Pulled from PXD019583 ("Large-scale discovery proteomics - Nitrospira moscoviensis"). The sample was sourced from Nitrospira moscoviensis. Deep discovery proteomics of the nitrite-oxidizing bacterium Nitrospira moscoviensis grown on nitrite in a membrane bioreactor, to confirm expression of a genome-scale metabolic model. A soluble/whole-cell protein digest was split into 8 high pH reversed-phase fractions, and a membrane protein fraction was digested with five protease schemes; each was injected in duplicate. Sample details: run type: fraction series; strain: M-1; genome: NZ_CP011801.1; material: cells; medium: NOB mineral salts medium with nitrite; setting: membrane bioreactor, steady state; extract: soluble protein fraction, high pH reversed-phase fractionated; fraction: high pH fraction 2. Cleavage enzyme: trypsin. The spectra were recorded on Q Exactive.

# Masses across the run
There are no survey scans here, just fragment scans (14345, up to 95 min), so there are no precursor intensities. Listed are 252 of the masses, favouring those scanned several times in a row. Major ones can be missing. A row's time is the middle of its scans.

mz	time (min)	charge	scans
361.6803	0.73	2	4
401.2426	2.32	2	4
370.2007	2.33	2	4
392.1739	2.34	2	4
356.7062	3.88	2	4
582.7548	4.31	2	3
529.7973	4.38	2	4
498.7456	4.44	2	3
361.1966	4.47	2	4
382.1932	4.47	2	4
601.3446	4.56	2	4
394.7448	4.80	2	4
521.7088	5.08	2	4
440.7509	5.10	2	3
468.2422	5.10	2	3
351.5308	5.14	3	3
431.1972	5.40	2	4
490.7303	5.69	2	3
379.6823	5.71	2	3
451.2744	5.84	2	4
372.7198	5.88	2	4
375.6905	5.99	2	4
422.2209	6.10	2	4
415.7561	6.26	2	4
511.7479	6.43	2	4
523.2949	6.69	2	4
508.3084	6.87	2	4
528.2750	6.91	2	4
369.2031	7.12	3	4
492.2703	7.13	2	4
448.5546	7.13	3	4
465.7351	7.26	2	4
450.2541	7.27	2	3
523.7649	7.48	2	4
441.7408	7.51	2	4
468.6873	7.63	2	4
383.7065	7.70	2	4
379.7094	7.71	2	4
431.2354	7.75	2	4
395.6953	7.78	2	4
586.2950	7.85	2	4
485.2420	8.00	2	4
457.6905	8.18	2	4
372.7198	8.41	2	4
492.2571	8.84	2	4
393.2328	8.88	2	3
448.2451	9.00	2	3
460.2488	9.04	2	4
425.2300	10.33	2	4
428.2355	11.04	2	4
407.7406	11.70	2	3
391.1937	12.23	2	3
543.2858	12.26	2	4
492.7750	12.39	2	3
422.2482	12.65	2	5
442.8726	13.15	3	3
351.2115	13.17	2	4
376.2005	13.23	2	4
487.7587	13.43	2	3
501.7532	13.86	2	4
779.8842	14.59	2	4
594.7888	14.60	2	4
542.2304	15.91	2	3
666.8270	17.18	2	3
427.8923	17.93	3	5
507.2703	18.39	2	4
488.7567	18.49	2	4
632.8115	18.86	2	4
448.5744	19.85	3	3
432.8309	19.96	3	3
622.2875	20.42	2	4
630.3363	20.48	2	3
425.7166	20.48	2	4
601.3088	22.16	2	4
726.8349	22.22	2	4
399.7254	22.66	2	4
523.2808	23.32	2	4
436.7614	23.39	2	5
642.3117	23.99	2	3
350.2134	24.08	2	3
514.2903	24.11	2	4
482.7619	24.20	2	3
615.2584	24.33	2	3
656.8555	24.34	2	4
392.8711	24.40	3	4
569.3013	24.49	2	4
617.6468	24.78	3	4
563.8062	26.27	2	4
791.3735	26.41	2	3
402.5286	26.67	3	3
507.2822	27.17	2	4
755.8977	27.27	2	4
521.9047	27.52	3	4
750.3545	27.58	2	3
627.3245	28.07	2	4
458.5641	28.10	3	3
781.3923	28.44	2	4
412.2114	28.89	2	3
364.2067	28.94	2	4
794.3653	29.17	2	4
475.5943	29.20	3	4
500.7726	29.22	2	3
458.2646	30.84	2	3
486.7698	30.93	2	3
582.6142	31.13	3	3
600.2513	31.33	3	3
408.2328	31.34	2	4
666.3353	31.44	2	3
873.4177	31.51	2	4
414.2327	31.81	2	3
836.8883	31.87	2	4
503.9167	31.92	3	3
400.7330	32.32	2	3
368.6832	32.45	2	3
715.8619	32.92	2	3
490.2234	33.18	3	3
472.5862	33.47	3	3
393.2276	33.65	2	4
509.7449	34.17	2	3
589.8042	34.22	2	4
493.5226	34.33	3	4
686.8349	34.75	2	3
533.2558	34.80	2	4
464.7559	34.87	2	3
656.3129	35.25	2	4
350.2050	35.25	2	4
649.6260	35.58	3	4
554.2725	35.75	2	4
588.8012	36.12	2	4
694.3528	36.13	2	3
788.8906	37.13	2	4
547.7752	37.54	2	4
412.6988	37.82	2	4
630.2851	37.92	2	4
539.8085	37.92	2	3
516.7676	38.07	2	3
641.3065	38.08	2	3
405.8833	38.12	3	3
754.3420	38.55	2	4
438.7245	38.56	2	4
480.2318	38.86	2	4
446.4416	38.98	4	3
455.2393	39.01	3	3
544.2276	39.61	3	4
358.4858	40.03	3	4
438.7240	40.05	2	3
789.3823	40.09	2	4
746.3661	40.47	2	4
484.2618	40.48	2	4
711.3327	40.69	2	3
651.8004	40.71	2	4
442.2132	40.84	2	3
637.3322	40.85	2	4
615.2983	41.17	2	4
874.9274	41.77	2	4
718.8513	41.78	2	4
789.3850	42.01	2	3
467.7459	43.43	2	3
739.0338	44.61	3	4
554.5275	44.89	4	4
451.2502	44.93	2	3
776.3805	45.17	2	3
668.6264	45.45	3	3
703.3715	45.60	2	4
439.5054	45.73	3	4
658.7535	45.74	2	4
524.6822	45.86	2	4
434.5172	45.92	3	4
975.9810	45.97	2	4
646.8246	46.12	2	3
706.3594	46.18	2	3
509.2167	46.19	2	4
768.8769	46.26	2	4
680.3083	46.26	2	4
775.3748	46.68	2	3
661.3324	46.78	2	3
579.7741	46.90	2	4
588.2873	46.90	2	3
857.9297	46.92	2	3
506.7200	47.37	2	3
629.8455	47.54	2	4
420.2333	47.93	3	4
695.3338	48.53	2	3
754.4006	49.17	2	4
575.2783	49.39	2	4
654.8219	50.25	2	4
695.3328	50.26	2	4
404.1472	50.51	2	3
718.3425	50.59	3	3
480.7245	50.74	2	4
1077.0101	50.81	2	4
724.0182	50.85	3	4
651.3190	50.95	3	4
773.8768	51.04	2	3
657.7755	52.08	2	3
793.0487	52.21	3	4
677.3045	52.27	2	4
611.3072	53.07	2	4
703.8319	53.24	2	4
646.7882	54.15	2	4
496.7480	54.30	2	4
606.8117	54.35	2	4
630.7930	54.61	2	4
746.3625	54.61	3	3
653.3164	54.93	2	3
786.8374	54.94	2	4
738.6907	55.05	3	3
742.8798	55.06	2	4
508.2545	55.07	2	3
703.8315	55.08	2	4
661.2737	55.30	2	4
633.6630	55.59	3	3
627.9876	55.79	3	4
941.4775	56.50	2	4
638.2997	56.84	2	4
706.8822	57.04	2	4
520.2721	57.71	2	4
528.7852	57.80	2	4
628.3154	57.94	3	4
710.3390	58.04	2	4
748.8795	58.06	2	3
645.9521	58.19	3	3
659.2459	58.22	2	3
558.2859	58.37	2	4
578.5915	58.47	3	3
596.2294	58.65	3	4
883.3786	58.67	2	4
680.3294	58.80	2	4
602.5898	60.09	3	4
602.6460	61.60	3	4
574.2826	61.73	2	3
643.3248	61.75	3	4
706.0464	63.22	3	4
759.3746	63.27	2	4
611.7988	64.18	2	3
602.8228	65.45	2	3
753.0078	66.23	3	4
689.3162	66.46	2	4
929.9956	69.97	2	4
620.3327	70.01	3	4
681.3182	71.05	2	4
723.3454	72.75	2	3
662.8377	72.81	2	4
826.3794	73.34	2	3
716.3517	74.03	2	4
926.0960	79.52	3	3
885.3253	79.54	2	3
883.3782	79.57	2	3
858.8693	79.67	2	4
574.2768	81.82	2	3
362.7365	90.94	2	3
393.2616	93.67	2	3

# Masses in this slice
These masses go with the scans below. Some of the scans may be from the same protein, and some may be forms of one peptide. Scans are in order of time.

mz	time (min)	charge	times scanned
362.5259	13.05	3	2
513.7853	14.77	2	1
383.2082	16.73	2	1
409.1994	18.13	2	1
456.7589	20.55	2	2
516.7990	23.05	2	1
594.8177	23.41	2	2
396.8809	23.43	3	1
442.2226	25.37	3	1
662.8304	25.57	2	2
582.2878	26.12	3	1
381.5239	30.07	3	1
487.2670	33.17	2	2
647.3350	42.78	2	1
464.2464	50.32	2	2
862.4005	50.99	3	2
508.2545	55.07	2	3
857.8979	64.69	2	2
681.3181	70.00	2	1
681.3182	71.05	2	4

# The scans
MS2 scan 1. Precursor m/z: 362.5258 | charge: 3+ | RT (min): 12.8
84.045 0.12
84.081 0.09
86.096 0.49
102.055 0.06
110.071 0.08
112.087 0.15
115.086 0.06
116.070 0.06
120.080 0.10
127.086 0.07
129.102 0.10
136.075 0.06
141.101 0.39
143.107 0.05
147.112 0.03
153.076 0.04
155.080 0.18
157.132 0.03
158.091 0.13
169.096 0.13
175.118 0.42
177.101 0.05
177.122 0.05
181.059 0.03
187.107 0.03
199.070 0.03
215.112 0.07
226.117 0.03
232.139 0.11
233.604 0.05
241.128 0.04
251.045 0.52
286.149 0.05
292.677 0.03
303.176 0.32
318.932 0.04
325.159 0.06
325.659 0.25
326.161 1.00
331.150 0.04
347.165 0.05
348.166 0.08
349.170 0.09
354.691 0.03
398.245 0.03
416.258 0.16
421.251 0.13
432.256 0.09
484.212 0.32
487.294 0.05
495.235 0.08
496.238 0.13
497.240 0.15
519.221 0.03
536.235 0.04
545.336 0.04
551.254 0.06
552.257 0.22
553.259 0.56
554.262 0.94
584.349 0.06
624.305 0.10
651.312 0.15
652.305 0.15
Top hit: EDTRPALAGR
Match confidence: high
Source protein: 3-hydroxyacid dehydrogenase (NITMOv2_4821, A0A0K2GK06)
Assignments: 86.096 imm. L/I, 175.118 y1, 484.212 b4-H2O, 303.176 y3, 416.258 y4, 652.305 b6-H2O, 112.087 imm. R-NH3, 158.091 y1-NH3, 421.251 y8^2+, 84.045 imm. E-H2O, 232.139 y2, 215.112 y2-NH3, 584.349 y6, 102.055 a1, 286.149 y3-NH3, 487.294 y5, 292.677 y6^2+, 398.245 y4-H2O

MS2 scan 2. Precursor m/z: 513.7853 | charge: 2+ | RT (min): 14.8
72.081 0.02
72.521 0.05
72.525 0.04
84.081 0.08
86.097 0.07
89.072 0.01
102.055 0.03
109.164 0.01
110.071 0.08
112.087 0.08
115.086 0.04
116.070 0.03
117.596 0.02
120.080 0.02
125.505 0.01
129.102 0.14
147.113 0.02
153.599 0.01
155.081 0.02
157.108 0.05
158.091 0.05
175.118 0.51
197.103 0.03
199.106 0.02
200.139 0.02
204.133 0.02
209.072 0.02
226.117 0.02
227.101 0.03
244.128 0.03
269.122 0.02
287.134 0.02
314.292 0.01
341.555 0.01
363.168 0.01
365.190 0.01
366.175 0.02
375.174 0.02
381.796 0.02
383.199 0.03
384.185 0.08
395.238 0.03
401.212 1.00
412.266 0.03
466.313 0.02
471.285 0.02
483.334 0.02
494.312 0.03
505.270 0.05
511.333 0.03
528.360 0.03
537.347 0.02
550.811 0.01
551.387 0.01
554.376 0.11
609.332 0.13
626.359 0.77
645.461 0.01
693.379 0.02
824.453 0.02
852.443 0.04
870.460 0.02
Top hit: RGVVVDPER
Match confidence: high
Source protein: Glycine--tRNA ligase beta subunit (glyS, A0A0K2GG37)
Assignments: 401.212 y3, 626.359 b6, 175.118 y1, 609.332 b6-NH3, 112.087 imm. R-NH3, 384.185 y3-NH3, 157.108 y1-H2O, 158.091 y1-NH3, 505.270 parent-NH3^2+, 852.443 b8, 511.333 b5, 227.101 internal PE, 395.238 b4-NH3, 383.199 y3-H2O, 412.266 b4, 102.055 imm. E, 197.103 b2-NH3, 494.312 b5-NH3, 483.334 a5, 72.081 imm. V, 870.460 y8, 824.453 a8, 199.106 internal PE-CO, 287.134 y2-NH3

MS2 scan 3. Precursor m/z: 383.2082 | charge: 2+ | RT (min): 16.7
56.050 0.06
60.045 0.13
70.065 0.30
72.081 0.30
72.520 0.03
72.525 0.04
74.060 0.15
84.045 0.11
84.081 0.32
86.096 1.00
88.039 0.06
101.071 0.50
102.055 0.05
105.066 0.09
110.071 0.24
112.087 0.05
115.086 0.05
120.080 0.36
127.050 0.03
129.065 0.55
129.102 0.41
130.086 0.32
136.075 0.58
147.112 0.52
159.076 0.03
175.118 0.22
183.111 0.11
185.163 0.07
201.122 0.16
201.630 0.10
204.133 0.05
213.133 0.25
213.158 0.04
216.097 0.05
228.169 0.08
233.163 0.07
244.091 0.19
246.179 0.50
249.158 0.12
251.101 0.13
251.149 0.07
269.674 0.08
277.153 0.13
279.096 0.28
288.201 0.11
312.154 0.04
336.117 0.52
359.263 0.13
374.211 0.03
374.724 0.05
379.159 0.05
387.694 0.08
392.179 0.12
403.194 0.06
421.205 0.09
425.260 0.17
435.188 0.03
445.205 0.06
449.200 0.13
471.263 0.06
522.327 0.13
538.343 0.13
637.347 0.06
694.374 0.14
Top hit: AGDYIVK
Match confidence: high
Source protein: Carboxy-terminal-processing protease (ctpA, A0A0K2GG72)
Assignments: 86.096 imm. L/I, 136.075 imm. Y, 129.065 b2, 336.117 internal GDY, 147.112 y1, 101.071 a2, 246.179 y2, 129.102 y1-H2O, 84.081 imm. K-NH3, 130.086 y1-NH3, 72.081 imm. V, 279.096 internal DY, 244.091 b3, 694.374 y6, 449.200 internal GDYI, 522.327 y4, 359.263 y3, 251.101 internal DY-CO, 277.153 internal YI, 392.179 internal DYI, 249.158 internal YI-CO, 228.169 y2-H2O, 185.163 internal IV-CO, 637.347 y5, 88.039 imm. D, 216.097 a3, 213.158 internal IV

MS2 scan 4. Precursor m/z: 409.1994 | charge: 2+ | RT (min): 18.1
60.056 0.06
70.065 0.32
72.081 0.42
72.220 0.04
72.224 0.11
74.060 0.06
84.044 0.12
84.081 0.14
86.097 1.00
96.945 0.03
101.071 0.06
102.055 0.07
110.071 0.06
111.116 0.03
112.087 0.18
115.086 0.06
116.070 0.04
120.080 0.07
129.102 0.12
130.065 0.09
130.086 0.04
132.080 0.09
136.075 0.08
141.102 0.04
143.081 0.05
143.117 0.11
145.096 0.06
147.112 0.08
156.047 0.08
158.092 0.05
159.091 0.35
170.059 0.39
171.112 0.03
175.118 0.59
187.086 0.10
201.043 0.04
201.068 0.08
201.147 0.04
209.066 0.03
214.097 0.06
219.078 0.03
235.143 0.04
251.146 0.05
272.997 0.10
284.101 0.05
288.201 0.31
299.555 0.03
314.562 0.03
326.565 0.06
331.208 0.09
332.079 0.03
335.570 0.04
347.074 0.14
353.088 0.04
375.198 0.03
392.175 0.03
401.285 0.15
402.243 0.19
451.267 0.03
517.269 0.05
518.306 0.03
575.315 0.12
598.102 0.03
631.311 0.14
Top hit: WNDAGVR
Match confidence: high
Source protein: Glycine--tRNA ligase beta subunit (glyS, A0A0K2GG37)
Assignments: 175.118 y1, 72.081 imm. V, 159.091 imm. W, 402.243 y4, 112.087 imm. R-NH3, 631.311 y6, 331.208 y3, 517.269 y5, 284.101 b2-NH3, 158.092 y1-NH3

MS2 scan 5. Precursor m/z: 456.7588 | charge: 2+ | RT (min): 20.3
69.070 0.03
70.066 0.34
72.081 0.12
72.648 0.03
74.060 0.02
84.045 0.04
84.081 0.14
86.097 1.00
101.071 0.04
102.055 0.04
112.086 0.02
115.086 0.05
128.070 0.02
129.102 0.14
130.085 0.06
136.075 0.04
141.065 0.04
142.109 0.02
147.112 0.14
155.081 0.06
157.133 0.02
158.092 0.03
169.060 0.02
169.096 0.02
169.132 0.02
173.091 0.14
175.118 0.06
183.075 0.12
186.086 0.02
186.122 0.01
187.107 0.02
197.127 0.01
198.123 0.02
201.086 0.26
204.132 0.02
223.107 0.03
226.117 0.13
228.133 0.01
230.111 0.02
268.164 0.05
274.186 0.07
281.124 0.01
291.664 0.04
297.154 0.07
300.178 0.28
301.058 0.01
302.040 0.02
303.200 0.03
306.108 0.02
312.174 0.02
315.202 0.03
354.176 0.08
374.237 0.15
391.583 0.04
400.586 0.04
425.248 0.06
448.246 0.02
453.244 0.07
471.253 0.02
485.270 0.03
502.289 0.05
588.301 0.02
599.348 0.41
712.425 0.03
Top hit: EAIPQAGVK
Match confidence: high
Source protein: Large ribosomal subunit protein uL14 (rplN, A0A0K2G9V3)
Assignments: 86.097 imm. L/I, 599.348 y6, 70.066 imm. P, 300.178 y6^2+, 201.086 b2, 374.237 y4, 129.102 y1-H2O, 147.112 y1, 84.081 imm. K-NH3, 173.091 a2, 226.117 internal PQ, 72.081 imm. V, 183.075 b2-H2O, 354.176 internal PQAG, 297.154 internal PQA, 453.244 internal PQAGV, 130.085 y1-NH3, 102.055 a1, 291.664 y6-NH3^2+, 101.071 imm. Q, 84.045 imm. E-H2O, 303.200 y3, 712.425 y7, 485.270 y5-NH3, 198.123 internal PQ-CO, 448.246 parent-NH3^2+, 228.133 internal AGV

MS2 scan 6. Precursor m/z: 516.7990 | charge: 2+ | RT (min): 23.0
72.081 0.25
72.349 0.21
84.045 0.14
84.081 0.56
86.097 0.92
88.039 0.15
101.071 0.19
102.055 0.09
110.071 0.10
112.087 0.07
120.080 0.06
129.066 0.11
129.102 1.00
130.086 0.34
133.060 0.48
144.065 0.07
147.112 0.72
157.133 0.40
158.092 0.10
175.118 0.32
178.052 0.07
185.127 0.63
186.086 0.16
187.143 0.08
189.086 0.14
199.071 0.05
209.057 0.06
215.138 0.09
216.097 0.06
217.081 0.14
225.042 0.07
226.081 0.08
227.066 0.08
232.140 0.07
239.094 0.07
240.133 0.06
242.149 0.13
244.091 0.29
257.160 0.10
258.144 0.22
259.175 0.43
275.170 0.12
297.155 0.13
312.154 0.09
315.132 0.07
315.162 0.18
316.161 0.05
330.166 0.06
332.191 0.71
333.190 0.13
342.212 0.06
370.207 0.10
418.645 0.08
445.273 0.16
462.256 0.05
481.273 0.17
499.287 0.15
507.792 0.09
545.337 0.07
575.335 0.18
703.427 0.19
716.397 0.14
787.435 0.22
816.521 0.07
Top hit: DTIKIESVK
Match confidence: high
Source protein: Carboxy-terminal-processing protease (ctpA, A0A0K2GG72)
Assignments: 129.102 y1-H2O, 86.097 imm. L/I, 147.112 y1, 84.081 imm. K-NH3, 130.086 y1-NH3, 72.081 imm. V, 787.435 b7, 703.427 y6, 575.335 y5, 88.039 a1, 189.086 a2, 217.081 b2, 84.045 imm. E-H2O, 102.055 imm. E, 507.792 parent-H2O^2+, 312.154 b3-H2O, 816.521 y7, 330.166 b3, 199.071 b2-H2O, 462.256 y4

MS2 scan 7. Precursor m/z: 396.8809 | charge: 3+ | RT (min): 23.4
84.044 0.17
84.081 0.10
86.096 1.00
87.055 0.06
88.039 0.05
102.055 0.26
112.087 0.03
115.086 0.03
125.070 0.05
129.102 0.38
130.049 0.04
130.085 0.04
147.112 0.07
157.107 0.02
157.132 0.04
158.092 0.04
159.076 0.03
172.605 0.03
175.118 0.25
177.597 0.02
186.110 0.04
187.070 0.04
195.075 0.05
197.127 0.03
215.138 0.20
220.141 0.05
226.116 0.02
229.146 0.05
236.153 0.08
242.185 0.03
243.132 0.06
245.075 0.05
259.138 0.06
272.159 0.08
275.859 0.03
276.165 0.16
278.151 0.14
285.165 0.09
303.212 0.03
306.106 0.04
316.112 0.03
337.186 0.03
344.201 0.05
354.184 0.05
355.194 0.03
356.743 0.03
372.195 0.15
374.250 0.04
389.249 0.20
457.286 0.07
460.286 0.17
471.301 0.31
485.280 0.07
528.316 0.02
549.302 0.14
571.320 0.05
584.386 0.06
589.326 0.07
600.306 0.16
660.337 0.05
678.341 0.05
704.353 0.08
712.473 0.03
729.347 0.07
Top hit: RQSIDEALTR
Match confidence: high
Source protein: DnaK suppressor protein (Modular protein) (dksA, A0A0K2G9N8)
Assignments: 86.096 imm. L/I, 102.055 imm. E, 175.118 y1, 215.138 internal LT, 389.249 y3, 84.044 imm. E-H2O, 460.286 y4, 276.165 y2, 600.306 b5, 372.195 b3, 285.165 b2, 704.353 y6, 457.286 a4, 589.326 y5, 729.347 b6, 485.280 b4, 259.138 y2-NH3, 354.184 b3-H2O, 245.075 internal DE, 88.039 imm. D, 571.320 y5-H2O, 344.201 a3, 158.092 y1-NH3, 316.112 internal DEA, 112.087 imm. R-NH3, 197.127 internal LT-H2O, 157.107 y1-H2O, 177.597 b3-H2O^2+

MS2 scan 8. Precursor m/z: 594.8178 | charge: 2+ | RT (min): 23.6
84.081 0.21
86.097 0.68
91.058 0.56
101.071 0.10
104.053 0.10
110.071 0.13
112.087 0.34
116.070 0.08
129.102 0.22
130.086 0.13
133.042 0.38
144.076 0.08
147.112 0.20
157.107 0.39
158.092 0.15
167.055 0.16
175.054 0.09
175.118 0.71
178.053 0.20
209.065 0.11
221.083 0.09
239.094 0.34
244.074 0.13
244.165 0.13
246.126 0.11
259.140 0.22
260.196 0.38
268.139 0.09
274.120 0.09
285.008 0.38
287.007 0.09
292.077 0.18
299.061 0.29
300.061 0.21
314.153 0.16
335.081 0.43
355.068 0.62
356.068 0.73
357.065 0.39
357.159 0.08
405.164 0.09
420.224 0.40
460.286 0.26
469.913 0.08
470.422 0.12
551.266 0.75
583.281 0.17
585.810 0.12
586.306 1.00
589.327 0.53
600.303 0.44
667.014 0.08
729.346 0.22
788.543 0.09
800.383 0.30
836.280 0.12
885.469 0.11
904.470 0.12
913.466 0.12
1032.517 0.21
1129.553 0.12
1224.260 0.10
Same neutral mass as scan 7, at another charge and at about the same time. Shared peaks include scan 7's b5, b6, y1, y4 and y5.
Top hit: RQSIDEALTR
Match confidence: high
Source protein: DnaK suppressor protein (Modular protein) (dksA, A0A0K2G9N8)
Assignments: 586.306 parent-NH3^2+, 175.118 y1, 86.097 imm. L/I, 589.327 y5, 600.303 b5, 157.107 y1-H2O, 112.087 imm. R-NH3, 800.383 b7, 460.286 y4, 259.140 y2-NH3, 729.346 b6, 1032.517 y9, 583.281 b5-NH3, 158.092 y1-NH3, 913.466 b8, 904.470 y8, 585.810 parent-H2O^2+, 885.469 a8, 101.071 imm. Q, 268.139 b2-NH3

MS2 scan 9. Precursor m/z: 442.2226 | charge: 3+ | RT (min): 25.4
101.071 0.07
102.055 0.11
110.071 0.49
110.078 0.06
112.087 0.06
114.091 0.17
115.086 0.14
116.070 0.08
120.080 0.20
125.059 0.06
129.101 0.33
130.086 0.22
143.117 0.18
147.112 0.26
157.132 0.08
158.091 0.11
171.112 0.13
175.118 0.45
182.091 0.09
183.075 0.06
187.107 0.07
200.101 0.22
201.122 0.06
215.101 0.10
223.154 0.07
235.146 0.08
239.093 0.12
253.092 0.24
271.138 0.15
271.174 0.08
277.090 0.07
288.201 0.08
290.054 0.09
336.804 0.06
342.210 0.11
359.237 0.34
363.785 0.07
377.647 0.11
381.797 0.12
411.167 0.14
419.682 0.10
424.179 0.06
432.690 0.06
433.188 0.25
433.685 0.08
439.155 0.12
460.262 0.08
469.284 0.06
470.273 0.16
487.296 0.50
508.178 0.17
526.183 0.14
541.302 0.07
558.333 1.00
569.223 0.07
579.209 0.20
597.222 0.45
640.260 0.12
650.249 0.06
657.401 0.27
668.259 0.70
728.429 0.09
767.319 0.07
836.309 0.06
Top hit: HDGESAAVAQAIR
Match confidence: high
Source protein: Glycine--tRNA ligase beta subunit (glyS, A0A0K2GG37)
Assignments: 558.333 y5, 668.259 b7, 487.296 y4, 110.071 imm. H, 175.118 y1, 597.222 b6, 359.237 y3, 657.401 y6, 253.092 b2, 200.101 internal AQ, 579.209 b6-H2O, 143.117 internal AV-CO, 508.178 b5-H2O, 470.273 y4-NH3, 271.138 internal AQA, 526.183 b5, 171.112 internal AV, 640.260 a7, 439.155 b4, 342.210 y3-NH3, 102.055 imm. E, 158.091 y1-NH3, 419.682 b9^2+, 728.429 y7, 271.174 y2-NH3, 288.201 y2, 541.302 y5-NH3, 101.071 imm. Q, 767.319 b8, 469.284 y4-H2O, 650.249 b7-H2O, 112.087 imm. R-NH3

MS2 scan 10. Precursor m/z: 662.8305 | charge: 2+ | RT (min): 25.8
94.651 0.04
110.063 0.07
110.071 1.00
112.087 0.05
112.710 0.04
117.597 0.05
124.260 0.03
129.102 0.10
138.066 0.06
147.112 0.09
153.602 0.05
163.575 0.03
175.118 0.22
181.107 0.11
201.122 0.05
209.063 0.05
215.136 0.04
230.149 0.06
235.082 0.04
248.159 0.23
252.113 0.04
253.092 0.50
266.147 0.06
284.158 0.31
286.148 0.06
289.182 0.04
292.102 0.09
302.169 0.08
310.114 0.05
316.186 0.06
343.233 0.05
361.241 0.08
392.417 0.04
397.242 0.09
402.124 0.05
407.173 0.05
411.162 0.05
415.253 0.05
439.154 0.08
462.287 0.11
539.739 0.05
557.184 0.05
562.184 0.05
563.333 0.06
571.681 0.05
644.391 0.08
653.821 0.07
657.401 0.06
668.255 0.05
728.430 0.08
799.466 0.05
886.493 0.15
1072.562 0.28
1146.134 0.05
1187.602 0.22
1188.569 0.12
The same neutral mass as scan 9, at another charge and at about the same time. Recurring here: that scan's b2, b4, b7, y1, y6 and y7.
Top hit: HDGESAAVAQAIR
Match confidence: high
Source protein: Glycine--tRNA ligase beta subunit (glyS, A0A0K2GG37)
Assignments: 110.071 imm. H, 253.092 b2, 1072.562 y11, 175.118 y1, 1187.602 y12, 886.493 y9, 292.102 b3-H2O, 439.154 b4, 728.430 y7, 653.821 parent-H2O^2+, 657.401 y6, 799.466 y8, 310.114 b3, 411.162 a4, 668.255 b7, 112.087 imm. R-NH3, 235.082 b2-H2O

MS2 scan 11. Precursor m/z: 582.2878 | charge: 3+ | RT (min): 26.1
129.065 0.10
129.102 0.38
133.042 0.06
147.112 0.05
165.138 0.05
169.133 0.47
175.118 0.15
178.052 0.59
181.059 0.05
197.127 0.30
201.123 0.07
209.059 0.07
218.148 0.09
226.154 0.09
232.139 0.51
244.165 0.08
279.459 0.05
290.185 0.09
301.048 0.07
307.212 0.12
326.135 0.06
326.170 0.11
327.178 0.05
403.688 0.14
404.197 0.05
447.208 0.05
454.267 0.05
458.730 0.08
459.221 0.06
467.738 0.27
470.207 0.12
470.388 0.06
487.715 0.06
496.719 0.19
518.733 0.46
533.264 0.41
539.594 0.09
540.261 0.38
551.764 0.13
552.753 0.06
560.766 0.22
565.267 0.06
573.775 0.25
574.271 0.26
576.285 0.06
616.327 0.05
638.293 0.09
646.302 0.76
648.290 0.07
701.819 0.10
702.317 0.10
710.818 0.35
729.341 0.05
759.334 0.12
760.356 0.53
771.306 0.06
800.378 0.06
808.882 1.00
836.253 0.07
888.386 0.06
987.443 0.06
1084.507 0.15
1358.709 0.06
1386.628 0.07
Top hit: KPVEPDRFQDATEGR
Match confidence: high
Source protein: Glycine--tRNA ligase beta subunit (glyS, A0A0K2GG37)
Assignments: 808.882 y14^2+, 646.302 y11^2+, 760.356 y13^2+, 232.139 y2, 169.133 internal PV-CO, 533.264 y5, 540.261 y9^2+, 710.818 y12^2+, 197.127 internal PV, 175.118 y1, 307.212 b3-H2O, 759.334 internal PDRFQD, 326.170 internal PVE, 702.317 y12-H2O^2+ 13C, 701.819 y12-H2O^2+, 226.154 b2, 539.594 y14^3+, 648.290 y6, 576.285 parent-H2O^3+, 454.267 b4

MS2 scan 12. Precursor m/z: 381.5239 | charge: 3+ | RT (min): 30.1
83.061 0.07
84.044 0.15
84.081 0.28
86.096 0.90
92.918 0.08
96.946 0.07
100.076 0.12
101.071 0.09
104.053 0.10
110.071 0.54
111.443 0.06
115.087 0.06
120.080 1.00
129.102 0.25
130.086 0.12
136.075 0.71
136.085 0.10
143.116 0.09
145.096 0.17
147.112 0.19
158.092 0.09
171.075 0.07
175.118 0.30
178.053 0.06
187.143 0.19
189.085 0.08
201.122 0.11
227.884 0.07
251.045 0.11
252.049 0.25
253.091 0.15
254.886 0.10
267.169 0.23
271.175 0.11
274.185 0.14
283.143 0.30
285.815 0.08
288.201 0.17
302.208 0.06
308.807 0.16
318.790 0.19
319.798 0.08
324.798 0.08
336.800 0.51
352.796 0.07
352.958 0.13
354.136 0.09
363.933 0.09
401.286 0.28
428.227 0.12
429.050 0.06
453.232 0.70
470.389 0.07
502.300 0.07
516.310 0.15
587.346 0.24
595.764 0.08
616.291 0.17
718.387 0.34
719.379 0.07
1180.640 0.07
Top hit: ATDHMADIIR
Match confidence: high
Source protein: Cysteine--tRNA ligase (cysS, A0A0K2GIP6)
Assignments: 86.096 imm. L/I, 110.071 imm. H, 718.387 y6, 175.118 y1, 401.286 y3, 587.346 y5, 145.096 a2, 288.201 y2, 516.310 y4, 428.227 y7^2+, 271.175 y2-NH3, 104.053 imm. M, 158.092 y1-NH3, 354.136 internal TDH

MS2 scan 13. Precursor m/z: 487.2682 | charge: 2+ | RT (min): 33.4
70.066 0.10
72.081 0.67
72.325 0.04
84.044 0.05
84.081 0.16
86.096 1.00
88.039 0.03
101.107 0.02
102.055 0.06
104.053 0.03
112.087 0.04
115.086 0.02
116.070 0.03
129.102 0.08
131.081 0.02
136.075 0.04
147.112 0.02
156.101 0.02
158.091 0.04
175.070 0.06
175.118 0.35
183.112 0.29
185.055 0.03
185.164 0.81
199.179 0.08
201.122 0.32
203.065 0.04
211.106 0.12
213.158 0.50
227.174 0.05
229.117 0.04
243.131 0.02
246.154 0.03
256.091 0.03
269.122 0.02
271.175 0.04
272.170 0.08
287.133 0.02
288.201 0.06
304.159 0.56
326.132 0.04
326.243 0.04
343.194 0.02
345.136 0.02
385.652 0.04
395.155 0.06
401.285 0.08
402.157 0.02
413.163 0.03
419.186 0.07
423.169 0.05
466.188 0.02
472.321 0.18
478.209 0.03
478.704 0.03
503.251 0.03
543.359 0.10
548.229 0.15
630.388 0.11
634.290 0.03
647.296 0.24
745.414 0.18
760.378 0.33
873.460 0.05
Top hit: EVDSAALIR
Match confidence: high
Source protein: Transcriptional regulatory protein DevR (DosR) (devR, A0A0K2G6X7)
Assignments: 86.096 imm. L/I, 72.081 imm. V, 175.118 y1, 201.122 a2, 745.414 y7, 472.321 y4, 211.106 b2-H2O, 630.388 y6, 543.359 y5, 199.179 internal LI-CO, 401.285 y3, 288.201 y2, 102.055 a1, 175.070 internal DS-CO, 227.174 internal LI, 84.044 imm. E-H2O, 158.091 y1-NH3, 326.132 b3-H2O, 229.117 b2, 112.087 imm. R-NH3, 203.065 internal DS, 271.175 y2-NH3, 88.039 imm. D, 185.055 internal DS-H2O, 413.163 b4-H2O, 343.194 internal SAAL, 345.136 internal DSAA

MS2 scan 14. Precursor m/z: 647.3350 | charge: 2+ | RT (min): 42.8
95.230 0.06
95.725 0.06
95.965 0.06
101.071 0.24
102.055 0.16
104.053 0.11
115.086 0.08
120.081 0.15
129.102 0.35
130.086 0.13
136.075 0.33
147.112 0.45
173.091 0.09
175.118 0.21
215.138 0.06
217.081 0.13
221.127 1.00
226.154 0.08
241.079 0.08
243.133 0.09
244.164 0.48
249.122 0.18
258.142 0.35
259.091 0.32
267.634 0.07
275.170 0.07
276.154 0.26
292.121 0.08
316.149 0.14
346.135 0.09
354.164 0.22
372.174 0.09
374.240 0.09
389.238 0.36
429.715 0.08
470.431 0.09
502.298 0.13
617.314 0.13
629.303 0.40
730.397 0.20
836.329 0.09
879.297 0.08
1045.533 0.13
Top hit: TFSEVLN(+0.98)QVQK
Match confidence: high
Source protein: Carboxy-terminal-processing protease (ctpA, A0A0K2GG72)
Assignments: 221.127 a2, 147.112 y1, 129.102 y1-H2O, 258.142 y2-NH3, 101.071 imm. Q, 730.397 y6, 249.122 b2, 102.055 imm. E, 120.081 imm. F, 316.149 internal SEV, 617.314 y5, 130.086 y1-NH3, 1045.533 y9, 502.298 y4, 374.240 y3, 275.170 y2

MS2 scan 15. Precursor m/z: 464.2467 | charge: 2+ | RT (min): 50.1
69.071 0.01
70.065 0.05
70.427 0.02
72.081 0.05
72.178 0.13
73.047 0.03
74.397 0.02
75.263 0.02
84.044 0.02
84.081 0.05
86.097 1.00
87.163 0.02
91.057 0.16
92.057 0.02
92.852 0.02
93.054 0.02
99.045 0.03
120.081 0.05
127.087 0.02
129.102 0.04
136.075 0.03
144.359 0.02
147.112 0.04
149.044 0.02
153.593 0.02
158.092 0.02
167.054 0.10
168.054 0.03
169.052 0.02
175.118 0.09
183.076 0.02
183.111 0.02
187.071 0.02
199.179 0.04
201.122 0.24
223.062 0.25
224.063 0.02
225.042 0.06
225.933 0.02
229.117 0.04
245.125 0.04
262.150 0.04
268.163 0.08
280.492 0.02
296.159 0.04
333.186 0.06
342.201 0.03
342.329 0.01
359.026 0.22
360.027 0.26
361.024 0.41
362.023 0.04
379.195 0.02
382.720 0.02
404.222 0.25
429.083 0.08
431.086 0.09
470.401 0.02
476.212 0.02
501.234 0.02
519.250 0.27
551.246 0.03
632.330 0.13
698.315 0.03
Top hit: (-17.03)-QAILDAASR
Match confidence: high
Source protein: Phosphoribosylformylglycinamidine synthase subunit PurL (purL, A0A0K2G9U4)
Assignments: 86.097 imm. L/I, 519.250 y5, 404.222 y4, 201.122 internal LD-CO, 632.330 y6, 175.118 y1, 268.163 a3, 333.186 y3, 296.159 b3, 229.117 internal LD, 262.150 y2, 245.125 y2-NH3, 342.201 internal ILD, 158.092 y1-NH3, 183.076 b2, 84.044 a1, 501.234 y5-H2O, 187.071 internal DA

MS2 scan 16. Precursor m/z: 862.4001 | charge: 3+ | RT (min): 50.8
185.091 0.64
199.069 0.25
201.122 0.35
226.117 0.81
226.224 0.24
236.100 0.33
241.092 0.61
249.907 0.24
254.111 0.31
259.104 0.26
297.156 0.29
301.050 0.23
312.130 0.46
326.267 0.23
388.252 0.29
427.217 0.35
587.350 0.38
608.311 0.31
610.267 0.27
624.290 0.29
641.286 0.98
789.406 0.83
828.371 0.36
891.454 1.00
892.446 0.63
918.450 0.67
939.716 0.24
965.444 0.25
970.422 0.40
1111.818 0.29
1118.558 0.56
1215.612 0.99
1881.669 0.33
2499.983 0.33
Top hit: NGSAPQASAADPSSEPSLESDAQLQK
Match confidence: fairly high
Source protein: Carboxy-terminal-processing protease (ctpA, A0A0K2GG72)
Assignments: 1215.612 y11, 789.406 y7, 918.450 y8, 241.092 b3-H2O, 1118.558 y10, 312.130 b4-H2O, 970.422 b11, 587.350 y5, 427.217 internal EPSL, 608.311 y11^2+, 297.156 internal APQ, 388.252 y3, 259.104 b3

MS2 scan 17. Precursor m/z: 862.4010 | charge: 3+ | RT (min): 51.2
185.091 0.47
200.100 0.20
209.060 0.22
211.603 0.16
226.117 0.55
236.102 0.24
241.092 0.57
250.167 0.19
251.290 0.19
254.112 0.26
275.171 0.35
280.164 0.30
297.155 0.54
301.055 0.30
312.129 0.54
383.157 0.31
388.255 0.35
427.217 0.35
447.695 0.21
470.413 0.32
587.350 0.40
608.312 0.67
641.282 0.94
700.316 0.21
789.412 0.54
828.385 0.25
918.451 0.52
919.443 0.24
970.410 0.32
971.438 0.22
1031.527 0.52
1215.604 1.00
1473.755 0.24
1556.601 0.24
The same precursor as scan 16 and at about the same time. Recurring here: scan 16's b11, y3, y5, y7, y8, y11 and y11^2+.
Top hit: NGSAPQASAADPSSEPSLESDAQLQK
Match confidence: fairly high
Source protein: Carboxy-terminal-processing protease (ctpA, A0A0K2GG72)
Assignments: 1215.604 y11, 608.312 y11^2+, 241.092 b3-H2O, 226.117 internal PQ, 297.155 internal APQ, 312.129 b4-H2O, 789.412 y7, 918.451 y8, 1031.527 y9, 185.091 internal PS, 587.350 y5, 275.171 y2, 427.217 internal EPSL, 388.255 y3, 970.410 b11

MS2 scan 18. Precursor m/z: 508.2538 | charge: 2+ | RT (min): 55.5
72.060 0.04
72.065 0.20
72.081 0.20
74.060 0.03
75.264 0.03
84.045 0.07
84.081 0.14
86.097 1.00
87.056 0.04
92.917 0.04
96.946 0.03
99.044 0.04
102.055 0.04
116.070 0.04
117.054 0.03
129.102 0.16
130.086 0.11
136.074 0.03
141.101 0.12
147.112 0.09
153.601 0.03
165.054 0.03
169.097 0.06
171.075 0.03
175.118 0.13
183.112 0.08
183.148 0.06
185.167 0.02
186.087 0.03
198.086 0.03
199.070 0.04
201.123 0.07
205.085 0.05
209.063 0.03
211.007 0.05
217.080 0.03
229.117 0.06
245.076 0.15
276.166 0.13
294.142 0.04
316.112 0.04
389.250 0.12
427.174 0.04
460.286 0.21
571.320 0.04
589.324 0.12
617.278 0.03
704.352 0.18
Against scan 7, this peptide measures about 173.13 Da lighter. Recurring here: that scan's y1, y2, y3, y4, y5 and y6. Moved by the same mass: scan 7's b3 to 199.070 (b2 here), b5 to 427.174 (b4 here).
Top hit: (-17.03)-QSIDEALTR
Match confidence: high
Source protein: DnaK suppressor protein (Modular protein) (dksA, A0A0K2G9N8)
Assignments: 86.097 imm. L/I, 460.286 y4, 704.352 y6, 245.076 internal DE, 276.166 y2, 175.118 y1, 389.250 y3, 589.324 y5, 183.112 internal SI-H2O, 84.045 a1, 201.123 internal SI, 229.117 internal ID, 571.320 y5-H2O, 427.174 b4, 199.070 b2, 102.055 imm. E, 294.142 b3-H2O, 316.112 internal DEA, 171.075 a2, 74.060 imm. T, 217.080 internal DE-CO

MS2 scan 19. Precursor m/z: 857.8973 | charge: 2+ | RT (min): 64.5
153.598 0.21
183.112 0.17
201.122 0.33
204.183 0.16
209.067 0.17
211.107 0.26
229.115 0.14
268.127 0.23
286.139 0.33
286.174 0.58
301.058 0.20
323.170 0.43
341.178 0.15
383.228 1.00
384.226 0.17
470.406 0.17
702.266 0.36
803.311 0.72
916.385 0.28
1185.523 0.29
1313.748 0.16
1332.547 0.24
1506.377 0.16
Top hit: EVGMLTGEDREDPPGL
Match confidence: fairly high
Source protein: Uncharacterized protein (NITMOv2_1962, A0A0K2GBY4)
Assignments: 383.228 y4, 286.174 y3, 286.139 b3, 201.122 a2, 1185.523 y11, 211.107 b2-H2O, 1332.547 b12, 268.127 b3-H2O, 229.115 b2

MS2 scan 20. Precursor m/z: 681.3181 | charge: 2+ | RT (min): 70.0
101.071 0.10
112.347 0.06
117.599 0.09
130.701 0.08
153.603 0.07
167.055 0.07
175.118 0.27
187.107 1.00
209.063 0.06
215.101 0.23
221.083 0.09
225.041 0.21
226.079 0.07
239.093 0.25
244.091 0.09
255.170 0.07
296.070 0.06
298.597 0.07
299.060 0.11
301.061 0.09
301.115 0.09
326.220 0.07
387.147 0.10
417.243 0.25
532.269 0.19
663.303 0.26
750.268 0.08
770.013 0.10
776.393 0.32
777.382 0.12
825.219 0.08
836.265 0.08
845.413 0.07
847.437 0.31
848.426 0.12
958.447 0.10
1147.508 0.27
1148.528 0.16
Top hit: DVGDQALMDLER
Match confidence: high
Source protein: DnaK suppressor protein (Modular protein) (dksA, A0A0K2G9N8)
Assignments: 187.107 a2, 776.393 y6, 175.118 y1, 663.303 y5, 417.243 y3, 215.101 b2, 532.269 y4, 101.071 imm. Q, 387.147 b4, 244.091 internal DQ

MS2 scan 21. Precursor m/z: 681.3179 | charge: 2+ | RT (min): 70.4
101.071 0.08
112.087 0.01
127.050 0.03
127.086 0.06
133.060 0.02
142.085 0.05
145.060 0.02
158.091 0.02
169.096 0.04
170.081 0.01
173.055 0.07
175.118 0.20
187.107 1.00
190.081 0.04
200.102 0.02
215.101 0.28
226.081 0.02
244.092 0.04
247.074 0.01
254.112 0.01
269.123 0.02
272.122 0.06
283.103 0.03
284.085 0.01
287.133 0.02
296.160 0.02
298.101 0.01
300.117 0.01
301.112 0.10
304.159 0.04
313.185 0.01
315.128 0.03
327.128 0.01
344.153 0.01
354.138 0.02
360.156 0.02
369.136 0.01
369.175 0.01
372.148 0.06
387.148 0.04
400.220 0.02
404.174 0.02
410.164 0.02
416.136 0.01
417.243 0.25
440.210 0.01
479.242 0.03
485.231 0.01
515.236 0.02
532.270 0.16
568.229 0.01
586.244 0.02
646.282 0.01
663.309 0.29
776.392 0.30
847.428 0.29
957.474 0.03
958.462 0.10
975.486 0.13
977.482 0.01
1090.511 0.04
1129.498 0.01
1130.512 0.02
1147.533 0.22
Same precursor as scan 20 and at about the same time. Shared peaks include scan 20's b2, b4, y1, y3, y4, y5 and y6.
Top hit: DVGDQALMDLER
Match confidence: high
Source protein: DnaK suppressor protein (Modular protein) (dksA, A0A0K2G9N8)
Assignments: 187.107 a2, 776.392 y6, 847.428 y7, 663.309 y5, 215.101 b2, 417.243 y3, 1147.533 y10, 175.118 y1, 532.270 y4, 975.486 y8, 301.112 internal GDQ, 958.462 y8-NH3, 101.071 imm. Q, 173.055 internal GD, 272.122 b3, 372.148 internal GDQA, 304.159 y2, 244.092 internal DQ, 387.148 b4, 1090.511 y9, 479.242 y8-H2O^2+, 315.128 internal DQA, 957.474 y8-H2O, 287.133 y2-NH3, 360.156 internal LMD, 1130.512 y10-NH3, 200.102 internal QA, 586.244 b6, 158.091 y1-NH3, 145.060 internal GD-CO, 400.220 y3-NH3, 568.229 b6-H2O, 112.087 imm. R-NH3, 254.112 b3-H2O, 313.185 internal QAL, 369.136 b4-H2O, 646.282 y5-NH3, 247.074 internal MD

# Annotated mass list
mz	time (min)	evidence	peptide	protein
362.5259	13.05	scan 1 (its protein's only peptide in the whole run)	EDTRPALAGR	3-hydroxyacid dehydrogenase (A0A0K2GK06) (rests on one peptide)
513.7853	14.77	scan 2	RGVVVDPER	glyS
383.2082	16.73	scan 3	AGDYIVK	ctpA
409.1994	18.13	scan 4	WNDAGVR	glyS
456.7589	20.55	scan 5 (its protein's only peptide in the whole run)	EAIPQAGVK	rplN (rests on one peptide)
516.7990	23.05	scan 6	DTIKIESVK	ctpA
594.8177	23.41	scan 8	RQSIDEALTR	dksA
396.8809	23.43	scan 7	RQSIDEALTR	dksA
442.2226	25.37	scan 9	HDGESAAVAQAIR	glyS
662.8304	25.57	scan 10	HDGESAAVAQAIR	glyS
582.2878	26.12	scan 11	KPVEPDRFQDATEGR	glyS
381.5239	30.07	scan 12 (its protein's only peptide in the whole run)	ATDHMADIIR	cysS (rests on one peptide)
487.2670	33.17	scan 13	EVDSAALIR	devR
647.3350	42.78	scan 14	TFSEVLN(+0.98)QVQK	ctpA
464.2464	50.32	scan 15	(-17.03)-QAILDAASR	purL
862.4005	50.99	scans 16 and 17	NGSAPQASAADPSSEPSLESDAQLQK	ctpA
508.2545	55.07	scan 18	(-17.03)-QSIDEALTR	dksA
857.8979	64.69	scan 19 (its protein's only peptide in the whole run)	EVGMLTGEDREDPPGL	Uncharacterized protein (A0A0K2GBY4) (rests on one peptide)
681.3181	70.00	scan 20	DVGDQALMDLER	dksA
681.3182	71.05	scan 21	DVGDQALMDLER	dksA

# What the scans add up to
- Scans 2, 4, 9, 10 and 11: 4 peptides of Glycine--tRNA ligase beta subunit (glyS, A0A0K2GG37). These scans cover residues 180-186, 243-251, 454-466 and 643-657 of its 736 residues.
- Scans 3, 6, 14, 16 and 17: 4 peptides of Carboxy-terminal-processing protease (ctpA, A0A0K2GG72). These scans cover residues 45-55, 133-139, 185-193 and 400-425 of its 442 residues.
- Scans 7, 8, 18, 20 and 21: 3 peptides of DnaK suppressor protein (Modular protein) (dksA, A0A0K2G9N8). These scans cover residues 99-110 and 124-133 of its 183 residues.